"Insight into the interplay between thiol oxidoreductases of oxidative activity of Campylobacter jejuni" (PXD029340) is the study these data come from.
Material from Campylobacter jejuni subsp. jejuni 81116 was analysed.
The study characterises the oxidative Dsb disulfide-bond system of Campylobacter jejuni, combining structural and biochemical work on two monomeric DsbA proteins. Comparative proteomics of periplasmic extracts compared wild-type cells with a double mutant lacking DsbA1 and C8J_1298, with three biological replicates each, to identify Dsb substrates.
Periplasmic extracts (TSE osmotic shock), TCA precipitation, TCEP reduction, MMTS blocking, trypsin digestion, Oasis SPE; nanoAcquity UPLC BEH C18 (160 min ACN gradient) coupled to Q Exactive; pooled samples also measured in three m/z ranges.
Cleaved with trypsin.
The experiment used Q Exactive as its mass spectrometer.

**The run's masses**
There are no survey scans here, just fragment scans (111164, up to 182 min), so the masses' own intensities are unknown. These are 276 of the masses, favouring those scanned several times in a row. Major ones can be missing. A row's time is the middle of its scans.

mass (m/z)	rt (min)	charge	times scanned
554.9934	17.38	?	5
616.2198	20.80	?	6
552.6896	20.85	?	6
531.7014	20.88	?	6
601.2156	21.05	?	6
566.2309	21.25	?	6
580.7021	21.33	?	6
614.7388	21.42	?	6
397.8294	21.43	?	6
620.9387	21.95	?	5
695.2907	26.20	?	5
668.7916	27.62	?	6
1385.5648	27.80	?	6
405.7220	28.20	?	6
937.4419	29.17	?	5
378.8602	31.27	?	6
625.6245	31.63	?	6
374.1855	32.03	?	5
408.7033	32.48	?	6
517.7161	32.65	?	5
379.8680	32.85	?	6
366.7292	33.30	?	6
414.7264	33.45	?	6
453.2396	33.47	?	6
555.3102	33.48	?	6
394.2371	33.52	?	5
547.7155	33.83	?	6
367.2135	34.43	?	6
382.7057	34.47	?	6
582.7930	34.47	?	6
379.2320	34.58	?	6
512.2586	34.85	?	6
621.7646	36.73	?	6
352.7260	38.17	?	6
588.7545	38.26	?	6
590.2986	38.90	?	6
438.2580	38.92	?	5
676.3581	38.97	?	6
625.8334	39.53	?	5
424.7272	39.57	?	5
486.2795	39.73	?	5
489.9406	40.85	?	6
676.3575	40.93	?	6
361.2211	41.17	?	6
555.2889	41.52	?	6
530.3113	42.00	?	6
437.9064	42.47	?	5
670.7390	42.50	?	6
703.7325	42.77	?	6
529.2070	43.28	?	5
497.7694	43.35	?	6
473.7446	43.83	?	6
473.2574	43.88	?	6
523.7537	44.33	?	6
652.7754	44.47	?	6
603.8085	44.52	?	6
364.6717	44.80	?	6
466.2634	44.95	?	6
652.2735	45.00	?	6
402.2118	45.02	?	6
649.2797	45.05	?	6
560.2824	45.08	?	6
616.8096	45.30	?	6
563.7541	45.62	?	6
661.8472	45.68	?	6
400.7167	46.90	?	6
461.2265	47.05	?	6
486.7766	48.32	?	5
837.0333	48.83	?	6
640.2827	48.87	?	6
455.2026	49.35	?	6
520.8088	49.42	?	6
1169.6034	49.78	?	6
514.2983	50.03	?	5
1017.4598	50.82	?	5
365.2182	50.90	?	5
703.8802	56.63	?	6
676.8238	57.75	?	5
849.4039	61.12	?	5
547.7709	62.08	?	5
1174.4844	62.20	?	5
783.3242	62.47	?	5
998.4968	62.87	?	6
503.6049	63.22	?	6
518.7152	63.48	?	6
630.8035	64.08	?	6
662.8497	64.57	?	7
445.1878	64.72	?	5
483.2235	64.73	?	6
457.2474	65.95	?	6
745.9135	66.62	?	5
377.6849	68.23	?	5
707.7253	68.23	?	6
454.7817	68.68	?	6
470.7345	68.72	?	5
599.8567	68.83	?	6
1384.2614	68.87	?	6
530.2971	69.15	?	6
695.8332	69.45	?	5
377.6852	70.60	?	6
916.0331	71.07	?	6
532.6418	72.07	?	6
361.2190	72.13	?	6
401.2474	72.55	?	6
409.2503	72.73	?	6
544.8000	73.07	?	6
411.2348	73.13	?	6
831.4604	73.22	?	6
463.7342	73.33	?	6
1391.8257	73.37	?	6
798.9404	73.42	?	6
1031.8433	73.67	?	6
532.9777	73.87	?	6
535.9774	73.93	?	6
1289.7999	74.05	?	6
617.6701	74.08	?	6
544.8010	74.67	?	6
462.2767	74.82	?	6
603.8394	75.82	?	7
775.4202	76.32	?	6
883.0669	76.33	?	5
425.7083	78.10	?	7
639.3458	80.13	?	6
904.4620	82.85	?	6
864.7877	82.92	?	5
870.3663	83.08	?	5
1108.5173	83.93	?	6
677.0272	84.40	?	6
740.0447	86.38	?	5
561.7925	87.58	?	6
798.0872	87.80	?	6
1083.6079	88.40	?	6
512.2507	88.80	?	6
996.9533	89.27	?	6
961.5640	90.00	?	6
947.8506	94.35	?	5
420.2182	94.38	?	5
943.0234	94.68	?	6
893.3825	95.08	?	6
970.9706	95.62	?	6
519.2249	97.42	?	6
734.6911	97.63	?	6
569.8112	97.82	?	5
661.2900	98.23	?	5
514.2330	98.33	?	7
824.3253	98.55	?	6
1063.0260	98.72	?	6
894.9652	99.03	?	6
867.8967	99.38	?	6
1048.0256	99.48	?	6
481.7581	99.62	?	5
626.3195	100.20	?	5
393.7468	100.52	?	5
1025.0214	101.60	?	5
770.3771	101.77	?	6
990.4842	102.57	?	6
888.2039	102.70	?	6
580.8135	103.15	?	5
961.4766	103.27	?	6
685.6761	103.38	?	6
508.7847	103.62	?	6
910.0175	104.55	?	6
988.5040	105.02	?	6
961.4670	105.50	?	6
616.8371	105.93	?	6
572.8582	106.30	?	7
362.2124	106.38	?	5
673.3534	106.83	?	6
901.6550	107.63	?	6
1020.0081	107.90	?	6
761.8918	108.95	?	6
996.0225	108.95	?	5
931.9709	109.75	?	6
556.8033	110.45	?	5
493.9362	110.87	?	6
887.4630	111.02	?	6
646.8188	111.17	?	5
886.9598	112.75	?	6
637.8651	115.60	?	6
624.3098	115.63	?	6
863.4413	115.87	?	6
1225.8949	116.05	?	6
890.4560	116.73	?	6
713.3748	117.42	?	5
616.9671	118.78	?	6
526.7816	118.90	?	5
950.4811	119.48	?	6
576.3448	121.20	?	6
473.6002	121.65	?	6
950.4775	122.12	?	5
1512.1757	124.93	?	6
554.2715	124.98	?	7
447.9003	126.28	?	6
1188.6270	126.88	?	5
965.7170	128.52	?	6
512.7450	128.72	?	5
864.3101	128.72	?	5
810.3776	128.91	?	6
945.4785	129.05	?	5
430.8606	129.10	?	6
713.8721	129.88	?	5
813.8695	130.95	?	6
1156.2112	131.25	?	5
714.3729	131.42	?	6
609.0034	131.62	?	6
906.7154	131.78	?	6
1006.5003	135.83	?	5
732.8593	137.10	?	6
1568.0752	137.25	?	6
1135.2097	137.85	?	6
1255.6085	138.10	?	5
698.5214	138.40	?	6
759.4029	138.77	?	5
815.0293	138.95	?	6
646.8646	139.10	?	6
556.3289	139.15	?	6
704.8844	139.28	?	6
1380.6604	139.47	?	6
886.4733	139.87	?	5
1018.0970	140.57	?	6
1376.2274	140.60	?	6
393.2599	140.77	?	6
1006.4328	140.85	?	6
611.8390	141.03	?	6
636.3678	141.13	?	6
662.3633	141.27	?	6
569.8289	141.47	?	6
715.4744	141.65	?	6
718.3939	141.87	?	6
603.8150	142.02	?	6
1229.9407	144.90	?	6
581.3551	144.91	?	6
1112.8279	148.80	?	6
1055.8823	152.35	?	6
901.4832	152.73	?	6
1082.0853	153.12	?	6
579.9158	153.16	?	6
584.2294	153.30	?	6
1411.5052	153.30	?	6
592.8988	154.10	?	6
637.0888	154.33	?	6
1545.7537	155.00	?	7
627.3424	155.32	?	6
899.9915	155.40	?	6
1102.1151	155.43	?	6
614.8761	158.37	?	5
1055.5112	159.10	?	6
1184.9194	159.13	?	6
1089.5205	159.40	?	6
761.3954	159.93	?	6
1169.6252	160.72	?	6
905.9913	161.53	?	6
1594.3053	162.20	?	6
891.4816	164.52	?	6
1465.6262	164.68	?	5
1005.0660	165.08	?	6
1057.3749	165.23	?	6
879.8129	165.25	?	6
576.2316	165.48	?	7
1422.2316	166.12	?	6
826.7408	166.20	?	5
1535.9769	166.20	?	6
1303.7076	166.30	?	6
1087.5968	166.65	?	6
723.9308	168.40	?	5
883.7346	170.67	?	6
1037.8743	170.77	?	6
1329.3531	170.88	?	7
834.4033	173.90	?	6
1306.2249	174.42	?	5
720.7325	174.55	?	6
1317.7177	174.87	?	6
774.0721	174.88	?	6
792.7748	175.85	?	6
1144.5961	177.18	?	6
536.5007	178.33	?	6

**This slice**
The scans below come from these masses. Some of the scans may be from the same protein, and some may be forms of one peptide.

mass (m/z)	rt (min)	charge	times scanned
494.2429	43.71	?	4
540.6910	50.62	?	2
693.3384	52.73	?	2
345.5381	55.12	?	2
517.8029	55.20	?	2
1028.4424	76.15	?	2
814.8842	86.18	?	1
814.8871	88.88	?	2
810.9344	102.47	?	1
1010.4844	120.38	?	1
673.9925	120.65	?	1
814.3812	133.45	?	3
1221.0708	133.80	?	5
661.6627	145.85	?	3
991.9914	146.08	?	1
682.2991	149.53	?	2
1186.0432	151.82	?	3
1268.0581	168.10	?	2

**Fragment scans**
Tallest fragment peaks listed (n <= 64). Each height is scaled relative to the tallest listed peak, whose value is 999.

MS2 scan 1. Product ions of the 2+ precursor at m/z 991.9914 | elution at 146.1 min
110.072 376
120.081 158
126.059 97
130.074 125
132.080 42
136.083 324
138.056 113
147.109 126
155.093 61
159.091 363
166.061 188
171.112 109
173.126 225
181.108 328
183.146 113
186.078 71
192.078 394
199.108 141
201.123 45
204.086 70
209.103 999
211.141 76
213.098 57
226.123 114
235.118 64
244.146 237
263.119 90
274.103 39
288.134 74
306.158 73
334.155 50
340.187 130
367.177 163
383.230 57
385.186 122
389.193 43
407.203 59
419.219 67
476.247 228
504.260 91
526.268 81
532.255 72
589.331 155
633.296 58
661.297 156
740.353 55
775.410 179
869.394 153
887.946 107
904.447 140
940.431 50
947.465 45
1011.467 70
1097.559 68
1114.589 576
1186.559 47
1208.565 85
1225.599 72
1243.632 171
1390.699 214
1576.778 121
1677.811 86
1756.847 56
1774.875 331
Assignments: b2 at 209.103 | y10 at 1114.589 | immonium H at 110.072 | immonium W at 159.091 | y15 at 1774.875 | a2 at 181.108 | y5 at 476.247 | y12 at 1390.699 | y7 at 775.410 | y11 at 1243.632 | PTW-H2O internal at 367.177 | immonium F at 120.081 | PTWFE internal at 661.297 | y6 at 589.331 | b7 at 869.394 | PT internal at 199.108 | y8 at 904.447 | EPI internal at 340.187 | PTW internal at 385.186 | y13 at 1576.778 | LG internal at 171.112 | y15^2 at 887.946 | b10 at 1208.565 | PIEW internal at 526.268 | TW internal at 288.134 | b3 at 306.158 | PTWF internal at 532.255 | y10-NH3 at 1097.559 | HP internal at 235.118 | b4 at 407.203 | b6 at 740.353 | WF internal at 334.155 | y16-H2O^2 at 947.465 | b4-H2O at 389.193
Top candidate: AHPTWFEPIEWLGNASK
Estimated confidence: 0.99
Next best: nothing close

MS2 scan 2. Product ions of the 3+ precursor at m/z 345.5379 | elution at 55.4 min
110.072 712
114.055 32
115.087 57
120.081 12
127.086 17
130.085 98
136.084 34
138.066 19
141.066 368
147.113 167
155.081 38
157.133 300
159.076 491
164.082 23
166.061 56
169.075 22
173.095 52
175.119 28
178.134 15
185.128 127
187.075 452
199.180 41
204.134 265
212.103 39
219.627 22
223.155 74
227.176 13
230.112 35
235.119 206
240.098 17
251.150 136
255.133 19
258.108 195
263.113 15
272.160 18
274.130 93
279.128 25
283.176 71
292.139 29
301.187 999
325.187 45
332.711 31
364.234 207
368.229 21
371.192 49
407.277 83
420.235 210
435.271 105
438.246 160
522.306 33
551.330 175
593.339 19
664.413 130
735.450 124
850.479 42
Assignments: y3 at 301.187 | immonium H at 110.072 | a2 at 157.133 | y2 at 204.134 | y4-H2O at 420.235 | LLH internal at 364.234 | HP internal at 235.119 | ADA internal at 258.108 | y5 at 551.330 | y1 at 147.113 | y4 at 438.246 | LH internal at 251.150 | y6 at 664.413 | b2 at 185.128 | y7 at 735.450 | ALLH internal at 435.271 | y1-NH3 at 130.085 | LH-CO internal at 223.155 | y3-H2O at 283.176 | b4 at 371.192 | y8 at 850.479 | LL-CO internal at 199.180 | PG internal at 155.081 | y6^2 at 332.711 | HPG internal at 292.139 | y4^2 at 219.627 | y7^2 at 368.229 | a3 at 272.160 | PG-CO internal at 127.086 | LL internal at 227.176
Top candidate: IADALLHPGK
Estimated confidence: 0.99
Next best: nothing close

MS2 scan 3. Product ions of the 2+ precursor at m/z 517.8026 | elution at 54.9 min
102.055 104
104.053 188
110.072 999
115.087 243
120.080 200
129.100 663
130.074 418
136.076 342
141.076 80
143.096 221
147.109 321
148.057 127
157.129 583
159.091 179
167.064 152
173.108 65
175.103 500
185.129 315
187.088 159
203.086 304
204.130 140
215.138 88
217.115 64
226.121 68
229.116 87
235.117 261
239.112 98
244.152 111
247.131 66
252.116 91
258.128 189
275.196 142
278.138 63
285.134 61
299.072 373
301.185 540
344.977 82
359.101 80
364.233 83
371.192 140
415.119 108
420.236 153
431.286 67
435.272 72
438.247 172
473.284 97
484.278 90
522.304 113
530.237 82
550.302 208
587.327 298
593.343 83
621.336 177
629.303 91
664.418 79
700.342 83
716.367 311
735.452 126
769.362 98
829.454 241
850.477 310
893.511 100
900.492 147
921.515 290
The same neutral mass as scan 2, at another charge and at about the same time. Shared peaks include that scan's b2, b4, y3, y4, y6, y7 and y8.
Assignments: immonium H at 110.072 | y3 at 301.185 | b2 at 185.129 | y8 at 850.477 | y9 at 921.515 | y4 at 438.247 | y4-H2O at 420.236 | b4 at 371.192 | y7 at 735.452 | b5 at 484.278 | LLH internal at 364.233 | y6 at 664.418 | ALLH internal at 435.272
Top candidate: IADALLHPGK
Estimated confidence: 0.99
Next best: nothing close
Another precursor seems to contribute: MALENGGLAR (2+), giving b2 at 203.086 | y5 at 473.284 | y6 at 587.327 | y7 at 716.367 | y8 at 829.454 | y9 at 900.492

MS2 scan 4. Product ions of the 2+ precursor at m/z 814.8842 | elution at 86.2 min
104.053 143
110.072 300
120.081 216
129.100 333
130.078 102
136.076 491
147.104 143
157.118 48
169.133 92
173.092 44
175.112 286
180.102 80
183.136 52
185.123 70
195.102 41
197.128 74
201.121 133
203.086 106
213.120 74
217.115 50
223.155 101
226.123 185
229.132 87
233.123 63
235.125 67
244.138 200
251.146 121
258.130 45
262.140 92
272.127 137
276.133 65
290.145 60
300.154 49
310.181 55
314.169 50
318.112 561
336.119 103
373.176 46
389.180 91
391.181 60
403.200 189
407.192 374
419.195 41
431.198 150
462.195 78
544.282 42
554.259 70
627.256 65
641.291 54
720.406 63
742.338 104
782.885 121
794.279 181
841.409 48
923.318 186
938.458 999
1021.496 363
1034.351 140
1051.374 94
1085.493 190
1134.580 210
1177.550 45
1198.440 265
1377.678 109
Assignments: y8 at 938.458 | b3 at 318.112 | immonium Y at 136.076 | y9-CH4SO at 1021.496 | y10-CH4SO at 1134.580 | y9 at 1085.493 | a4 at 403.200 | b4 at 431.198 | immonium M at 104.053 | p-CH4SO^2 at 782.885 | b2 at 203.086 | y6 at 742.338 | y4 at 554.259 | y5 at 641.291 | ADI internal at 300.154 | y7 at 841.409 | b5 at 544.282
Top candidate: MADIIM[Oxidation]PVTSSYER
Estimated confidence: 0.99
Next best: nothing close

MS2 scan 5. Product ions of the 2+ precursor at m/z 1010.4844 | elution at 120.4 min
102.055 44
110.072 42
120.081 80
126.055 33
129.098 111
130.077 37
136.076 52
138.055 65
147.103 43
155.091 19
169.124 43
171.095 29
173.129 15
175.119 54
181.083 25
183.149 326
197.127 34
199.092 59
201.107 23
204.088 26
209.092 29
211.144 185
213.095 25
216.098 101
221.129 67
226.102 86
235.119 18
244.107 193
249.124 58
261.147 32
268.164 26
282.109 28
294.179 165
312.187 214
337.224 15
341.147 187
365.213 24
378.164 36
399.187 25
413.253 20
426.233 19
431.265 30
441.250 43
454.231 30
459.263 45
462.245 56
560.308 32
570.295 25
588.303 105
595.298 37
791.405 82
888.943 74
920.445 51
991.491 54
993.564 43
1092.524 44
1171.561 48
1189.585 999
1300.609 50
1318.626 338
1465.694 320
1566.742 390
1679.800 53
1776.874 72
Assignments: y10 at 1189.585 | y13 at 1566.742 | y11 at 1318.626 | PI-CO internal at 183.149 | y12 at 1465.694 | b3 at 341.147 | PI internal at 211.144 | PITFE internal at 588.303 | a2 at 216.098 | y6 at 791.405 | immonium F at 120.081 | y15^2 at 888.943 | y15 at 1776.874 | TF-CO internal at 221.129 | TF internal at 249.124 | y3 at 462.245 | y8 at 991.491 | y1 at 175.119 | y7 at 920.445 | y11-H2O at 1300.609 | y10-H2O at 1171.561 | PITF internal at 459.263 | immonium E at 102.055 | y9 at 1092.524 | y10^2 at 595.298 | TFE internal at 378.164 | b4 at 454.231 | EPTA internal at 399.187 | a4 at 426.233
Top candidate: NEPITFEPTAESLEWTR
Estimated confidence: 0.99
Next best: nothing close

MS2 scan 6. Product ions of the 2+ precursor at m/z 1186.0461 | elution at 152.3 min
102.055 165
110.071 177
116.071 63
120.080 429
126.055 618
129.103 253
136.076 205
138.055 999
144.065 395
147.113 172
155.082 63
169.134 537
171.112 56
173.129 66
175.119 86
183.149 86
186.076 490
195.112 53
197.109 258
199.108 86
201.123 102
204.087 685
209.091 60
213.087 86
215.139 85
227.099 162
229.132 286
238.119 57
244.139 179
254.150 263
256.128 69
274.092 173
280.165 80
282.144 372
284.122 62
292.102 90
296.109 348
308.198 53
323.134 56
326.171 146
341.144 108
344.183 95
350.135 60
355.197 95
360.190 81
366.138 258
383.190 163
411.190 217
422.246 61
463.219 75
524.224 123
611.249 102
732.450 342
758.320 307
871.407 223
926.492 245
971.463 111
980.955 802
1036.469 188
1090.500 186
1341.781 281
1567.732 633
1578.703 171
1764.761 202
Assignments: y17^2 at 980.955 | immonium F at 120.080 | b3 at 282.144 | y2 at 296.109 | y6 at 758.320 | a3 at 254.150 | y1-H2O at 129.103 | y7 at 871.407 | b4 at 411.190 | immonium Y at 136.076 | y15 at 1764.761 | y18-H2O^2 at 1036.469 | y1 at 147.113 | y13 at 1578.703 | immonium E at 102.055 | a4 at 383.190 | VEP internal at 326.171 | y4 at 524.224 | y5 at 611.249 | IFSD internal at 463.219 | a2 at 155.082 | FSD internal at 350.135
Top candidate: [Gln->pyro-Glu]-QAVEPVGESKDDYVIFSDIC[Methylthio]K
Estimated confidence: 0.99
Next best: nothing close

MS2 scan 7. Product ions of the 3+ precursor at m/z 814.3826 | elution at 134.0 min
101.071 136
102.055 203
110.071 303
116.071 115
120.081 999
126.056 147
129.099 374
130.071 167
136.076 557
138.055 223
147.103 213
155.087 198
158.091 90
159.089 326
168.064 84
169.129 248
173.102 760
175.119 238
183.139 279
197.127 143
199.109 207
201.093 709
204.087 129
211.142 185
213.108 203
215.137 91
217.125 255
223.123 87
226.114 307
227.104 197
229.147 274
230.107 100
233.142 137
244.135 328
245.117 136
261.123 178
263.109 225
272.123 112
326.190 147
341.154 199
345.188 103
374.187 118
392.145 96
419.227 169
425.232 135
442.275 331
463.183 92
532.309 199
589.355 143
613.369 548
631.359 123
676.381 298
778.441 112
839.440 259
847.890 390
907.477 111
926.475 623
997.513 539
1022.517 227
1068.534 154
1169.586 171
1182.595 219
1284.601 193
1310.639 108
Assignments: immonium F at 120.081 | y8 at 926.475 | immonium Y at 136.076 | y9 at 997.513 | y4 at 442.275 | immonium W at 159.089 | y6 at 676.381 | y7 at 839.440 | y1 at 175.119 | y11 at 1182.595 | immonium E at 102.055 | y10 at 1068.534 | y5 at 589.355 | immonium Q at 101.071 | b3 at 272.123 | y12 at 1310.639 | y1-NH3 at 158.091
Top candidate: AEASSEGAEWLQNAASYSFPVAR
Estimated confidence: 0.99
Next best: nothing close

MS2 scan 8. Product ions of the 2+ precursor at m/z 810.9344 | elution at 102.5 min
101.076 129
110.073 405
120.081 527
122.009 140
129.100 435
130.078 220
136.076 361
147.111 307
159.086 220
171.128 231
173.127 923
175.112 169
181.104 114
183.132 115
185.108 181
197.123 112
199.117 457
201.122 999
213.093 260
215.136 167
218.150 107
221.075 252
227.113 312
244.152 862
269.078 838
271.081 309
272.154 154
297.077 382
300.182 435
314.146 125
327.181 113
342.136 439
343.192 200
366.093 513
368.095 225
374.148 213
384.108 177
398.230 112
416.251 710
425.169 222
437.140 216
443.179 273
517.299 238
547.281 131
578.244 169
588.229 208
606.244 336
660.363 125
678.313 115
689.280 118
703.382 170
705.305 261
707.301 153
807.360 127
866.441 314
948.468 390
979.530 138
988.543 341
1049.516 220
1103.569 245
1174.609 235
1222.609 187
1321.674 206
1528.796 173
Assignments: b2 at 201.122 | a2 at 173.127 | y4 at 416.251 | immonium Y at 136.076 | y7 at 866.441 | y1 at 147.111 | y5 at 517.299 | y11 at 1321.674 | y10 at 1222.609 | y6 at 703.382 | y8 at 979.530 | y2 at 218.150
Top candidate: TVVVNEIYWTPTAK
Estimated confidence: 0.99
Next best: nothing close

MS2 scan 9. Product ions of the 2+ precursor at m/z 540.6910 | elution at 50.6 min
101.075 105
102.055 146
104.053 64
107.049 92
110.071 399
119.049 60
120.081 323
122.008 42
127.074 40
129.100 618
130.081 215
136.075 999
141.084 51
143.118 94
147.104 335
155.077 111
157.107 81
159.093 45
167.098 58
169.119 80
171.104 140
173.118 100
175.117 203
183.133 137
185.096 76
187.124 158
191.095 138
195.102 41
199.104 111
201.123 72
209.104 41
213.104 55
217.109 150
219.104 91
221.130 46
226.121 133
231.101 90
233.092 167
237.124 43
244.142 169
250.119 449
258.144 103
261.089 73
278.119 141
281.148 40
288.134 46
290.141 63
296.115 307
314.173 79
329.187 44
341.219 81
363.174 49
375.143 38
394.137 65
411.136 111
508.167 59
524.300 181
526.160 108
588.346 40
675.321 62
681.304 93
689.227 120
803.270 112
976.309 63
Assignments: immonium Y at 136.075 | a2 at 250.119 | y2 at 296.115 | b2 at 278.119 | y5 at 689.227 | y6 at 803.270 | y3 at 411.136 | y4 at 526.160 | b2-NH3 at 261.089 | NYDD internal at 508.167
Top candidate: NYNYDDC[Methylthio]K
Estimated confidence: 0.99
Next best: nothing close

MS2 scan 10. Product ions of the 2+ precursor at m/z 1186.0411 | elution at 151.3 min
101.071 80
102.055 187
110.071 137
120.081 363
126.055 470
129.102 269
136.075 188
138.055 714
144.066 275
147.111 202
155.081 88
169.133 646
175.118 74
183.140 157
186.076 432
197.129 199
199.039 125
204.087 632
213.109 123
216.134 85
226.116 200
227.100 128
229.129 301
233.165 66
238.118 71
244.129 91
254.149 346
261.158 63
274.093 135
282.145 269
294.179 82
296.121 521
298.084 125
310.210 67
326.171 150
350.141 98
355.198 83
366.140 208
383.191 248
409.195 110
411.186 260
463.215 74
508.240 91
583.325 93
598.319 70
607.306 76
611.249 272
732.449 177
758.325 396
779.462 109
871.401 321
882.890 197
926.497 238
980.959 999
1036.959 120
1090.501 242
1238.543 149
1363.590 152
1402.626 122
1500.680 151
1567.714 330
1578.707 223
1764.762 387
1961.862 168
Same precursor as scan 6. The peaks in common include that scan's b4, y1, y5, y6, y7, y13, y15 and y17^2.
Assignments: y17^2 at 980.959 | y6 at 758.325 | y15 at 1764.762 | immonium F at 120.081 | a3 at 254.149 | y7 at 871.401 | y5 at 611.249 | y1-H2O at 129.102 | b3 at 282.145 | b4 at 411.186 | a4 at 383.191 | y13 at 1578.707 | y1 at 147.111 | y15^2 at 882.890 | immonium Y at 136.075 | immonium E at 102.055 | y11 at 1363.590 | b14 at 1500.680 | VEP internal at 326.171 | b12 at 1238.543 | y18-NH3^2 at 1036.959 | y3 at 409.195 | b5 at 508.240 | a2 at 155.081 | immonium Q at 101.071 | b6 at 607.306 | IFSD internal at 463.215 | PVGESK internal at 598.319
Top candidate: [Gln->pyro-Glu]-QAVEPVGESKDDYVIFSDIC[Methylthio]K
Estimated confidence: 0.99
Next best: nothing close

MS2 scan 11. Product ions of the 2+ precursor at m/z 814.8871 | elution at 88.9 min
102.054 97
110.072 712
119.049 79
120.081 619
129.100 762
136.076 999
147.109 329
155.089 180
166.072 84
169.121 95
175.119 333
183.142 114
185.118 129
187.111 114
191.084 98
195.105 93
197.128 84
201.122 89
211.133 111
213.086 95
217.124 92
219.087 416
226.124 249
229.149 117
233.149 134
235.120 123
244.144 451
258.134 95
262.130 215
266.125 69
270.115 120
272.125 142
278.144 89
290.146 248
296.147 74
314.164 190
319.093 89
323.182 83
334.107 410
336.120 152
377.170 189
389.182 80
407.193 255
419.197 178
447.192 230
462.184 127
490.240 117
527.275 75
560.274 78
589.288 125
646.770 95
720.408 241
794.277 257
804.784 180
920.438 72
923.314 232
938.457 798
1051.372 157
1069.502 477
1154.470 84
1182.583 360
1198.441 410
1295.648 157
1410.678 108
Assignments: immonium Y at 136.076 | y8 at 938.457 | y9 at 1069.502 | b3 at 334.107 | y10 at 1182.583 | y1 at 175.119 | b4 at 447.192 | a4 at 419.197 | y12 at 1410.678 | a2 at 191.084 | immonium E at 102.054 | b5 at 560.274 | y8-H2O at 920.438
Top candidate: M[Oxidation]ADIIMPVTSSYER
Estimated confidence: 0.90
Next best: nothing close

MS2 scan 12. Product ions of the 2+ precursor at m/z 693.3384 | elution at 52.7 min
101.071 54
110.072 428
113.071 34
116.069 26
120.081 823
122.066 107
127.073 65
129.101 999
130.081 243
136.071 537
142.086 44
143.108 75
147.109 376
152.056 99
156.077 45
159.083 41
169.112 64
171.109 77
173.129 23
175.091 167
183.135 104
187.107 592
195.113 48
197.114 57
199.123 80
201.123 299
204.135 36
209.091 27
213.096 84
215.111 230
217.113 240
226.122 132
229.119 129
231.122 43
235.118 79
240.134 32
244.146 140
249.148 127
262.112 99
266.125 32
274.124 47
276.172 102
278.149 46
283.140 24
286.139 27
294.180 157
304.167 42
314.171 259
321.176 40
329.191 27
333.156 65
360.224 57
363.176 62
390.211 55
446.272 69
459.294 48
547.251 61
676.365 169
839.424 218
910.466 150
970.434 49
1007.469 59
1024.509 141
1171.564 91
Assignments: y1-H2O at 129.101 | immonium F at 120.081 | a2 at 187.107 | y7 at 839.424 | y6 at 676.365 | y8 at 910.466 | y9 at 1024.509 | y10 at 1171.564 | y4 at 446.272 | FNA internal at 333.156 | b5 at 547.251 | y9-NH3 at 1007.469
Top candidate: DVFNAYTENGKK
Estimated confidence: 0.99
Next best: nothing close

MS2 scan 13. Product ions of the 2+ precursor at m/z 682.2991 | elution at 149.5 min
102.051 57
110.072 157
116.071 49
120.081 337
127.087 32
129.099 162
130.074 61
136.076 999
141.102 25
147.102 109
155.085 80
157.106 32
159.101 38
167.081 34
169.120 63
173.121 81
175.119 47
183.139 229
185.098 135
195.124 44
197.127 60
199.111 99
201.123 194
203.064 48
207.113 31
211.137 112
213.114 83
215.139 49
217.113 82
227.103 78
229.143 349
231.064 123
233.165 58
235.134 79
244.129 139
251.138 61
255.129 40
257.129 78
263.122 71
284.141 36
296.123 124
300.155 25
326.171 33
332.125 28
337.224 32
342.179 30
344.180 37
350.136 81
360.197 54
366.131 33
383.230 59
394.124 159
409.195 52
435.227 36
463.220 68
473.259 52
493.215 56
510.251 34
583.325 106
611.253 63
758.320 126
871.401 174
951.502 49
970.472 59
Compared with scan 10, this peptide measures about 1007.48 Da lighter. Recurring here: that scan's y3, y5, y6 and y7. Shifted by that mass: scan 10's b12 to 231.064 (b2 here).
Assignments: immonium Y at 136.076 | immonium F at 120.081 | y7 at 871.401 | b3 at 394.124 | y6 at 758.320 | b2 at 231.064 | FSD internal at 350.136 | IFSD internal at 463.220 | y5 at 611.253 | y8 at 970.472 | y3 at 409.195 | a2 at 203.064 | a3 at 366.131 | FSD-H2O internal at 332.125
Top candidate: DDYVIFSDIC[Methylthio]K
Estimated confidence: 0.99
Next best: nothing close

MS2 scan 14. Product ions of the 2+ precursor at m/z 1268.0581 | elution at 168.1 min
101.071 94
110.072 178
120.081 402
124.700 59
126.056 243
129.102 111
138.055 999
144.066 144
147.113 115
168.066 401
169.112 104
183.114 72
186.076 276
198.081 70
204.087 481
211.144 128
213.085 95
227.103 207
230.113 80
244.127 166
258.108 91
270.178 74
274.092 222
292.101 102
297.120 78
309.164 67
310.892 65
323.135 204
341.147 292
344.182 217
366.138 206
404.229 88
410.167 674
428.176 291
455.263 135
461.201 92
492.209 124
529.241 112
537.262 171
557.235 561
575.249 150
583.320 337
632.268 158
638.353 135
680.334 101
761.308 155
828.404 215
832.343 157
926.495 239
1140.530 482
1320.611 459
Assignments: b4-H2O at 410.167 | b5-H2O at 557.235 | y9 at 1140.530 | immonium F at 120.081 | b3 at 341.147 | b4 at 428.176 | b3-H2O at 323.135 | b6 at 632.268 | b8 at 832.343 | b7 at 761.308 | b5 at 575.249 | y1 at 147.113 | y1-H2O at 129.102 | y5 at 680.334 | b2 at 213.085 | immonium Q at 101.071 | PSFE internal at 461.201 | GEA internal at 258.108 | y3 at 404.229
Top candidate: [Gln->pyro-Glu]-QTQSFGEAFATPM[Oxidation]PSFEEFWAK
Estimated confidence: 0.99
Next best: nothing close

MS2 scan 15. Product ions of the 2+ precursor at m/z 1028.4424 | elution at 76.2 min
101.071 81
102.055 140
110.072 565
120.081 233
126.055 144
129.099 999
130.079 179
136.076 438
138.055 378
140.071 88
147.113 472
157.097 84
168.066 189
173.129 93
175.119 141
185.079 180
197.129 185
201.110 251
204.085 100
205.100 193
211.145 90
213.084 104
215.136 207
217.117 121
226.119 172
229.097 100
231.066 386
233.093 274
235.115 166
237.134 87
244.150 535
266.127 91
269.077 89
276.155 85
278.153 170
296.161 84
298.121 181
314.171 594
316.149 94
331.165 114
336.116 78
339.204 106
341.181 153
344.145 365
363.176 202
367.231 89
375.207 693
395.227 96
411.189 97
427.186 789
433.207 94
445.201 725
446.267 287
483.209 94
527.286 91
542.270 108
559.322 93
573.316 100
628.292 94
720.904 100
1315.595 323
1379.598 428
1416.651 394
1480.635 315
Assignments: b4-H2O at 427.186 | b4 at 445.201 | y3 at 375.207 | immonium H at 110.072 | y1 at 147.113 | immonium Y at 136.076 | y12 at 1379.598 | y13-CH4SO at 1416.651 | b3 at 344.145 | y13 at 1480.635 | y2 at 278.153 | a3 at 316.149 | y5 at 559.322
Top candidate: DDITMTGDYSNM[Oxidation]HIAPMK
Estimated confidence: 0.90
Next best: nothing close

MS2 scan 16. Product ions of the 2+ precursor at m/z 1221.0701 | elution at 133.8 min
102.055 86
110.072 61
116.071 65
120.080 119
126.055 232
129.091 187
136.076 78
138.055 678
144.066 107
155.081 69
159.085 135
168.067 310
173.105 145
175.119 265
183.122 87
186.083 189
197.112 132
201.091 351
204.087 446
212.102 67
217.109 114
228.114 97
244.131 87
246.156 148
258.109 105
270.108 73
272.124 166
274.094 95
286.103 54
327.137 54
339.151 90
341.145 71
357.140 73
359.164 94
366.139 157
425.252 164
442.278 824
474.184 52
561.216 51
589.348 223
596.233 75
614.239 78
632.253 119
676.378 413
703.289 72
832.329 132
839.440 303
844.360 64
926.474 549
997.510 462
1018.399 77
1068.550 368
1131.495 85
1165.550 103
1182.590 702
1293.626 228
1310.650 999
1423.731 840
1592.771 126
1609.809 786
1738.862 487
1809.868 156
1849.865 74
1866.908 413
Same neutral mass as scan 7, in a different charge state and at about the same time. Recurring here: that scan's y5, y6, y7, y8, y9, y10, y11 and y12.
Assignments: y12 at 1310.650 | y13 at 1423.731 | y4 at 442.278 | y14 at 1609.809 | y11 at 1182.590 | y8 at 926.474 | y15 at 1738.862 | y9 at 997.510 | y6 at 676.378 | y17 at 1866.908 | y10 at 1068.550 | y7 at 839.440 | y1 at 175.119 | y12-NH3 at 1293.626 | y5 at 589.348 | b3 at 272.124 | y4-NH3 at 425.252 | y2 at 246.156 | b9 at 832.329 | b7 at 632.253 | immonium F at 120.080 | EGA internal at 258.109 | a3 at 244.131 | immonium E at 102.055 | b11 at 1131.495 | immonium Y at 136.076 | b7-H2O at 614.239 | b8 at 703.289 | b4-H2O at 341.145
Top candidate: AEASSEGAEWLQNAASYSFPVAR
Estimated confidence: 0.99
Next best: nothing close

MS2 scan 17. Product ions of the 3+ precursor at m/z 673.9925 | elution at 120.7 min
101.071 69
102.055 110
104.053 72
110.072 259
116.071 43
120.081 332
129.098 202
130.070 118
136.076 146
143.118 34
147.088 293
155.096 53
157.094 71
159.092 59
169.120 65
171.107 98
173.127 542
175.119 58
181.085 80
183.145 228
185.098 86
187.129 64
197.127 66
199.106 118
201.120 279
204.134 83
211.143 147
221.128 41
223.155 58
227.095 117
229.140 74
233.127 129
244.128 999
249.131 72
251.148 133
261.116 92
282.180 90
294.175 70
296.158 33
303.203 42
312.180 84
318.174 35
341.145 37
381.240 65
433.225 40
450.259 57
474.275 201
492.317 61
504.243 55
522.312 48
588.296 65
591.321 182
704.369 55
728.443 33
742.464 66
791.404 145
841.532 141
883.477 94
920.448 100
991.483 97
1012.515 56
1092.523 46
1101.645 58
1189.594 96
The same neutral mass as scan 5, at another charge and at about the same time. Shared peaks include scan 5's b3, y1, y6, y7, y8, y9 and y10.
Assignments: immonium F at 120.081 | y6 at 791.404 | immonium E at 102.055 | y7 at 920.448 | y8 at 991.483 | y10 at 1189.594 | immonium W at 159.092 | y1 at 175.119 | y5 at 704.369 | y9 at 1092.523 | b3 at 341.145
Top candidate: NEPITFEPTAESLEWTR
Estimated confidence: 0.90
Next best: nothing close

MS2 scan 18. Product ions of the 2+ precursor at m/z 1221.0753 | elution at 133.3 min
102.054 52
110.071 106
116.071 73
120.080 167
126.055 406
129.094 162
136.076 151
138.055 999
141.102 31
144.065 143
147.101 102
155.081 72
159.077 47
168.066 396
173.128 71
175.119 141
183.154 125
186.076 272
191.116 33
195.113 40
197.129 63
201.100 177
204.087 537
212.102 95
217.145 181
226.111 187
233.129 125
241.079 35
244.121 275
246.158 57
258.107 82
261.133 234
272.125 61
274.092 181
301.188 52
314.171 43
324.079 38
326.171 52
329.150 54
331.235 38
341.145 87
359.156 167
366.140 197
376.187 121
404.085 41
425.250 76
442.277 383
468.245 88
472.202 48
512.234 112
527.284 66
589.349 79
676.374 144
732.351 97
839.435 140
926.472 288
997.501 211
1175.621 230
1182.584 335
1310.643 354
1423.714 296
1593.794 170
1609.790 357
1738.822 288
Same neutral mass as scan 7, at another charge. Recurring here: that scan's y4, y5, y6, y7, y8, y9, y11 and y12.
Assignments: y4 at 442.277 | y14 at 1609.790 | y12 at 1310.643 | y11 at 1182.584 | y13 at 1423.714 | y8 at 926.472 | y15 at 1738.822 | y9 at 997.501 | b4 at 359.156 | immonium F at 120.080 | immonium Y at 136.076 | y6 at 676.374 | y1 at 175.119 | y7 at 839.435 | b4-H2O at 341.145 | EGA internal at 258.107 | y5 at 589.349 | y4-NH3 at 425.250 | b3 at 272.125 | y2 at 246.158 | immonium E at 102.054
Top candidate: AEASSEGAEWLQNAASYSFPVAR
Estimated confidence: 0.99
Next best: nothing close

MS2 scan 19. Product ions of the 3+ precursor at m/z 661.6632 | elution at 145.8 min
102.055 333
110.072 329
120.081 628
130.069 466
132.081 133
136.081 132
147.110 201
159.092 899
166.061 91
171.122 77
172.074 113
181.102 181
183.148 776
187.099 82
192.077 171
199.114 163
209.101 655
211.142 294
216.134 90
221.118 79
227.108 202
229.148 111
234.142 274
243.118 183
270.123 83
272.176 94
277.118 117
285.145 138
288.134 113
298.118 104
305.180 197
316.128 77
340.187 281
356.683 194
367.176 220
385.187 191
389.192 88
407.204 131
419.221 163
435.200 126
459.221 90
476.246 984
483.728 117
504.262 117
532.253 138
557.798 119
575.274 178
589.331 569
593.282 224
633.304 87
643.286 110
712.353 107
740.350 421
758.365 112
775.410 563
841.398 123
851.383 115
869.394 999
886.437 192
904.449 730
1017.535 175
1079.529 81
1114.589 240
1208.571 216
Same neutral mass as scan 1, at another charge and at about the same time. The peaks in common include scan 1's b6, b7, b10, y5, y6, y7, y8 and y10.
Assignments: b7 at 869.394 | y5 at 476.246 | immonium W at 159.092 | PI-CO internal at 183.148 | y8 at 904.449 | b2 at 209.101 | immonium F at 120.081 | y6 at 589.331 | y7 at 775.410 | b6 at 740.350 | immonium E at 102.055 | immonium H at 110.072 | PI internal at 211.142 | EPI internal at 340.187 | y2 at 234.142 | y10 at 1114.589 | b5 at 593.282 | PTW-H2O internal at 367.176 | b10 at 1208.571 | y1 at 147.110 | y3 at 305.180 | y8-H2O at 886.437 | PTW internal at 385.187 | b5-H2O at 575.274 | y9 at 1017.535 | y4 at 419.221 | PTWF internal at 532.253 | b4 at 407.204 | b7^2 at 435.200 | a7 at 841.398 | y10^2 at 557.798 | b8^2 at 483.728 | FE internal at 277.118 | b7-H2O at 851.383 | TW internal at 288.134 | a6 at 712.353 | EW-H2O internal at 298.118 | y2-H2O at 216.134 | y5-NH3 at 459.221 | b4-H2O at 389.192 | TW-H2O internal at 270.123 | b9 at 1079.529 | EW internal at 316.128
Top candidate: AHPTWFEPIEWLGNASK
Estimated confidence: 0.99
Next best: nothing close

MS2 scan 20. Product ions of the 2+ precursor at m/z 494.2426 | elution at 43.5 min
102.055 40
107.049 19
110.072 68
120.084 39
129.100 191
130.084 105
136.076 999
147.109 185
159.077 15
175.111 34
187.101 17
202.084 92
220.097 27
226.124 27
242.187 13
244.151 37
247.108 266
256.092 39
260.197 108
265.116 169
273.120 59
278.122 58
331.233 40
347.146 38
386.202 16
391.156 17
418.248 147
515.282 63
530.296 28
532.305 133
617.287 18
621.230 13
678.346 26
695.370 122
Assignments: immonium Y at 136.076 | a2 at 265.116 | y5 at 532.305 | y6 at 695.370 | y2 at 260.197 | y1-NH3 at 130.084 | NS internal at 202.084 | y5-NH3 at 515.282 | NSA internal at 273.120 | a1 at 102.055 | y3 at 331.233 | y6-NH3 at 678.346 | NSAL internal at 386.202 | SA internal at 159.077 | y2-H2O at 242.187
Top candidate: EYYNSALK
Estimated confidence: 0.85
Next best: nothing close

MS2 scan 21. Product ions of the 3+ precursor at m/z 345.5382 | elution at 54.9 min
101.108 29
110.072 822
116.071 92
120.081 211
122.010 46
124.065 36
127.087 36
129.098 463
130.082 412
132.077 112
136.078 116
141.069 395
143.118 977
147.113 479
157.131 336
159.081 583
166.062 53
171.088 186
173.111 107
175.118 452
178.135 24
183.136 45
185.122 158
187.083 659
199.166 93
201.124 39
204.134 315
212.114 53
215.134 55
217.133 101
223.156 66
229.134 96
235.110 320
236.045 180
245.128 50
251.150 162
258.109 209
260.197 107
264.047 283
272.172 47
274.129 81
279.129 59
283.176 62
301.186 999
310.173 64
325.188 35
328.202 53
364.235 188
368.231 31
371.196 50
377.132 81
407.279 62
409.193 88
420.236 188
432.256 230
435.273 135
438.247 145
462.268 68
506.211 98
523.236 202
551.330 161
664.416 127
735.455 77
Same precursor as scan 2. Shared peaks include that scan's y1, y2, y3, y4, y5, y6, y7 and y7^2.
Assignments: y3 at 301.186 | immonium H at 110.072 | y1 at 147.113 | a2 at 157.131 | y2 at 204.134 | ADA internal at 258.109 | y4-H2O at 420.236 | LLH internal at 364.235 | y5 at 551.330 | y4 at 438.247 | ALLH internal at 435.273 | y6 at 664.416 | y7 at 735.455 | y3-H2O at 283.176 | b4 at 371.196 | y7^2 at 368.231 | immonium K at 101.108
Top candidate: IADALLHPGK
Estimated confidence: 0.99
Next best: nothing close

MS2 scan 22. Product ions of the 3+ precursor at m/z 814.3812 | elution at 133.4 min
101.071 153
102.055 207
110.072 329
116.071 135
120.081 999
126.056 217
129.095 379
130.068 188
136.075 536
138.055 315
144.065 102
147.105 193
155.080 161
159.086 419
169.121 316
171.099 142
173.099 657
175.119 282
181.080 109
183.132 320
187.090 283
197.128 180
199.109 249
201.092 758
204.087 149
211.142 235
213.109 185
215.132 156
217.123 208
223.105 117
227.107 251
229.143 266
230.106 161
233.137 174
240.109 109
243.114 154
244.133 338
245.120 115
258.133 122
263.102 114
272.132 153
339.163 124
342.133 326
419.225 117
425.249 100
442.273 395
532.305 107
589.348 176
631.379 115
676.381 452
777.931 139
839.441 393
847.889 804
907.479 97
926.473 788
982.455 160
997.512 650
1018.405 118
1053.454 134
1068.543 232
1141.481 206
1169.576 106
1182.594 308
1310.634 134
Same neutral mass as scan 16, at another charge and at about the same time. Recurring here: that scan's y5, y6, y7, y8, y9, y10, y11 and y12.
Assignments: immonium F at 120.081 | y8 at 926.473 | y9 at 997.512 | immonium Y at 136.075 | y6 at 676.381 | y4 at 442.273 | y7 at 839.441 | a3 at 244.133 | y11 at 1182.594 | y1 at 175.119 | y10 at 1068.543 | immonium E at 102.055 | y5 at 589.348 | immonium Q at 101.071 | y12 at 1310.634 | b10 at 1018.405 | y4-NH3 at 425.249
Top candidate: AEASSEGAEWLQNAASYSFPVAR
Estimated confidence: 0.99
Next best: nothing close

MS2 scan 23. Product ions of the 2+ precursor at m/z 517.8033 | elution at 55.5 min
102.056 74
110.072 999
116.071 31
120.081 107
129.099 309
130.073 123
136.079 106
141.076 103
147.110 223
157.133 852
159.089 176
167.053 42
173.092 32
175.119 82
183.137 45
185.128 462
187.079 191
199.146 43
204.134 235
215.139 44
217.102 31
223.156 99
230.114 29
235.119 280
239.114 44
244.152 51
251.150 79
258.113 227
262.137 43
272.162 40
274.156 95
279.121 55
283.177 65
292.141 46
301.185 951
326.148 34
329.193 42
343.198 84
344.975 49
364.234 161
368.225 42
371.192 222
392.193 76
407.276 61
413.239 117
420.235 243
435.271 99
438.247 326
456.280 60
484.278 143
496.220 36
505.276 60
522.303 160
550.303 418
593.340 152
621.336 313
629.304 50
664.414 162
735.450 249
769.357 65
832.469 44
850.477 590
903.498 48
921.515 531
The same neutral mass as scan 2, at another charge and at about the same time. The peaks in common include scan 2's y1, y2, y3, y4, y6, y7, y7^2 and y8.
Assignments: immonium H at 110.072 | y3 at 301.185 | a2 at 157.133 | y8 at 850.477 | y9 at 921.515 | b2 at 185.128 | y4 at 438.247 | HP internal at 235.119 | y7 at 735.450 | y4-H2O at 420.235 | y2 at 204.134 | y1 at 147.110 | b4 at 371.192 | y6 at 664.414 | LLH internal at 364.234 | b5 at 484.278 | DALL internal at 413.239 | ALLH internal at 435.271 | LH-CO internal at 223.156 | a4 at 343.198 | LH internal at 251.150 | y3-H2O at 283.177 | a5 at 456.280 | y9-H2O at 903.498 | HPG internal at 292.141 | y8-H2O at 832.469 | y7^2 at 368.225 | a3 at 272.162
Top candidate: IADALLHPGK
Estimated confidence: 0.99
Next best: nothing close

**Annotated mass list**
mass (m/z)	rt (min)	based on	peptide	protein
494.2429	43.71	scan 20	EYYNSALK	trimethylamine-N-oxide reductase (A0A5Z1K012)
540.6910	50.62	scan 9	NYNYDDC[Methylthio]K	trimethylamine-N-oxide reductase (A0A5Z1K012)
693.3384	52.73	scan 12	DVFNAYTENGKK	trimethylamine-N-oxide reductase (A0A5Z1K012)
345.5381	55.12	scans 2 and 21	IADALLHPGK	trimethylamine-N-oxide reductase (A0A5Z1K012)
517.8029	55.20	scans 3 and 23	IADALLHPGK	trimethylamine-N-oxide reductase (A0A5Z1K012)
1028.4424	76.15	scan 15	DDITMTGDYSNM[Oxidation]HIAPMK	trimethylamine-N-oxide reductase (A0A5Z1K012)
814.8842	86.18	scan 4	MADIIM[Oxidation]PVTSSYER	trimethylamine-N-oxide reductase (A0A5Z1K012)
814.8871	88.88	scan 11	M[Oxidation]ADIIMPVTSSYER	trimethylamine-N-oxide reductase (A0A5Z1K012)
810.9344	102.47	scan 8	TVVVNEIYWTPTAK	trimethylamine-N-oxide reductase (A0A5Z1K012)
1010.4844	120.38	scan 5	NEPITFEPTAESLEWTR	trimethylamine-N-oxide reductase (A0A5Z1K012)
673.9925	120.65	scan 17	NEPITFEPTAESLEWTR	trimethylamine-N-oxide reductase (A0A5Z1K012)
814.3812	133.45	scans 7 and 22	AEASSEGAEWLQNAASYSFPVAR	trimethylamine-N-oxide reductase (A0A5Z1K012)
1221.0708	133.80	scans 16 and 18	AEASSEGAEWLQNAASYSFPVAR	trimethylamine-N-oxide reductase (A0A5Z1K012)
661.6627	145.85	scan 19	AHPTWFEPIEWLGNASK	trimethylamine-N-oxide reductase (A0A5Z1K012)
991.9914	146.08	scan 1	AHPTWFEPIEWLGNASK	trimethylamine-N-oxide reductase (A0A5Z1K012)
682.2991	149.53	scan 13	DDYVIFSDIC[Methylthio]K	trimethylamine-N-oxide reductase (A0A5Z1K012)
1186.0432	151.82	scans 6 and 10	[Gln->pyro-Glu]-QAVEPVGESKDDYVIFSDIC[Methylthio]K	trimethylamine-N-oxide reductase (A0A5Z1K012)
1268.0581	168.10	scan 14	[Gln->pyro-Glu]-QTQSFGEAFATPM[Oxidation]PSFEEFWAK	trimethylamine-N-oxide reductase (A0A5Z1K012)

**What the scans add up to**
- Scans 1, 2, 3, 4, 5, 6, 7, 8, 9, 10, 11, 12, 13, 14, 15, 16, 17, 18, 19, 20, 21, 22 and 23: 13 peptides of trimethylamine-N-oxide reductase (A0Y03_06175, A0A5Z1K012). These scans cover residues 431-463, 506-572, 577-588, 595-641 and 670-694 of its 838 residues.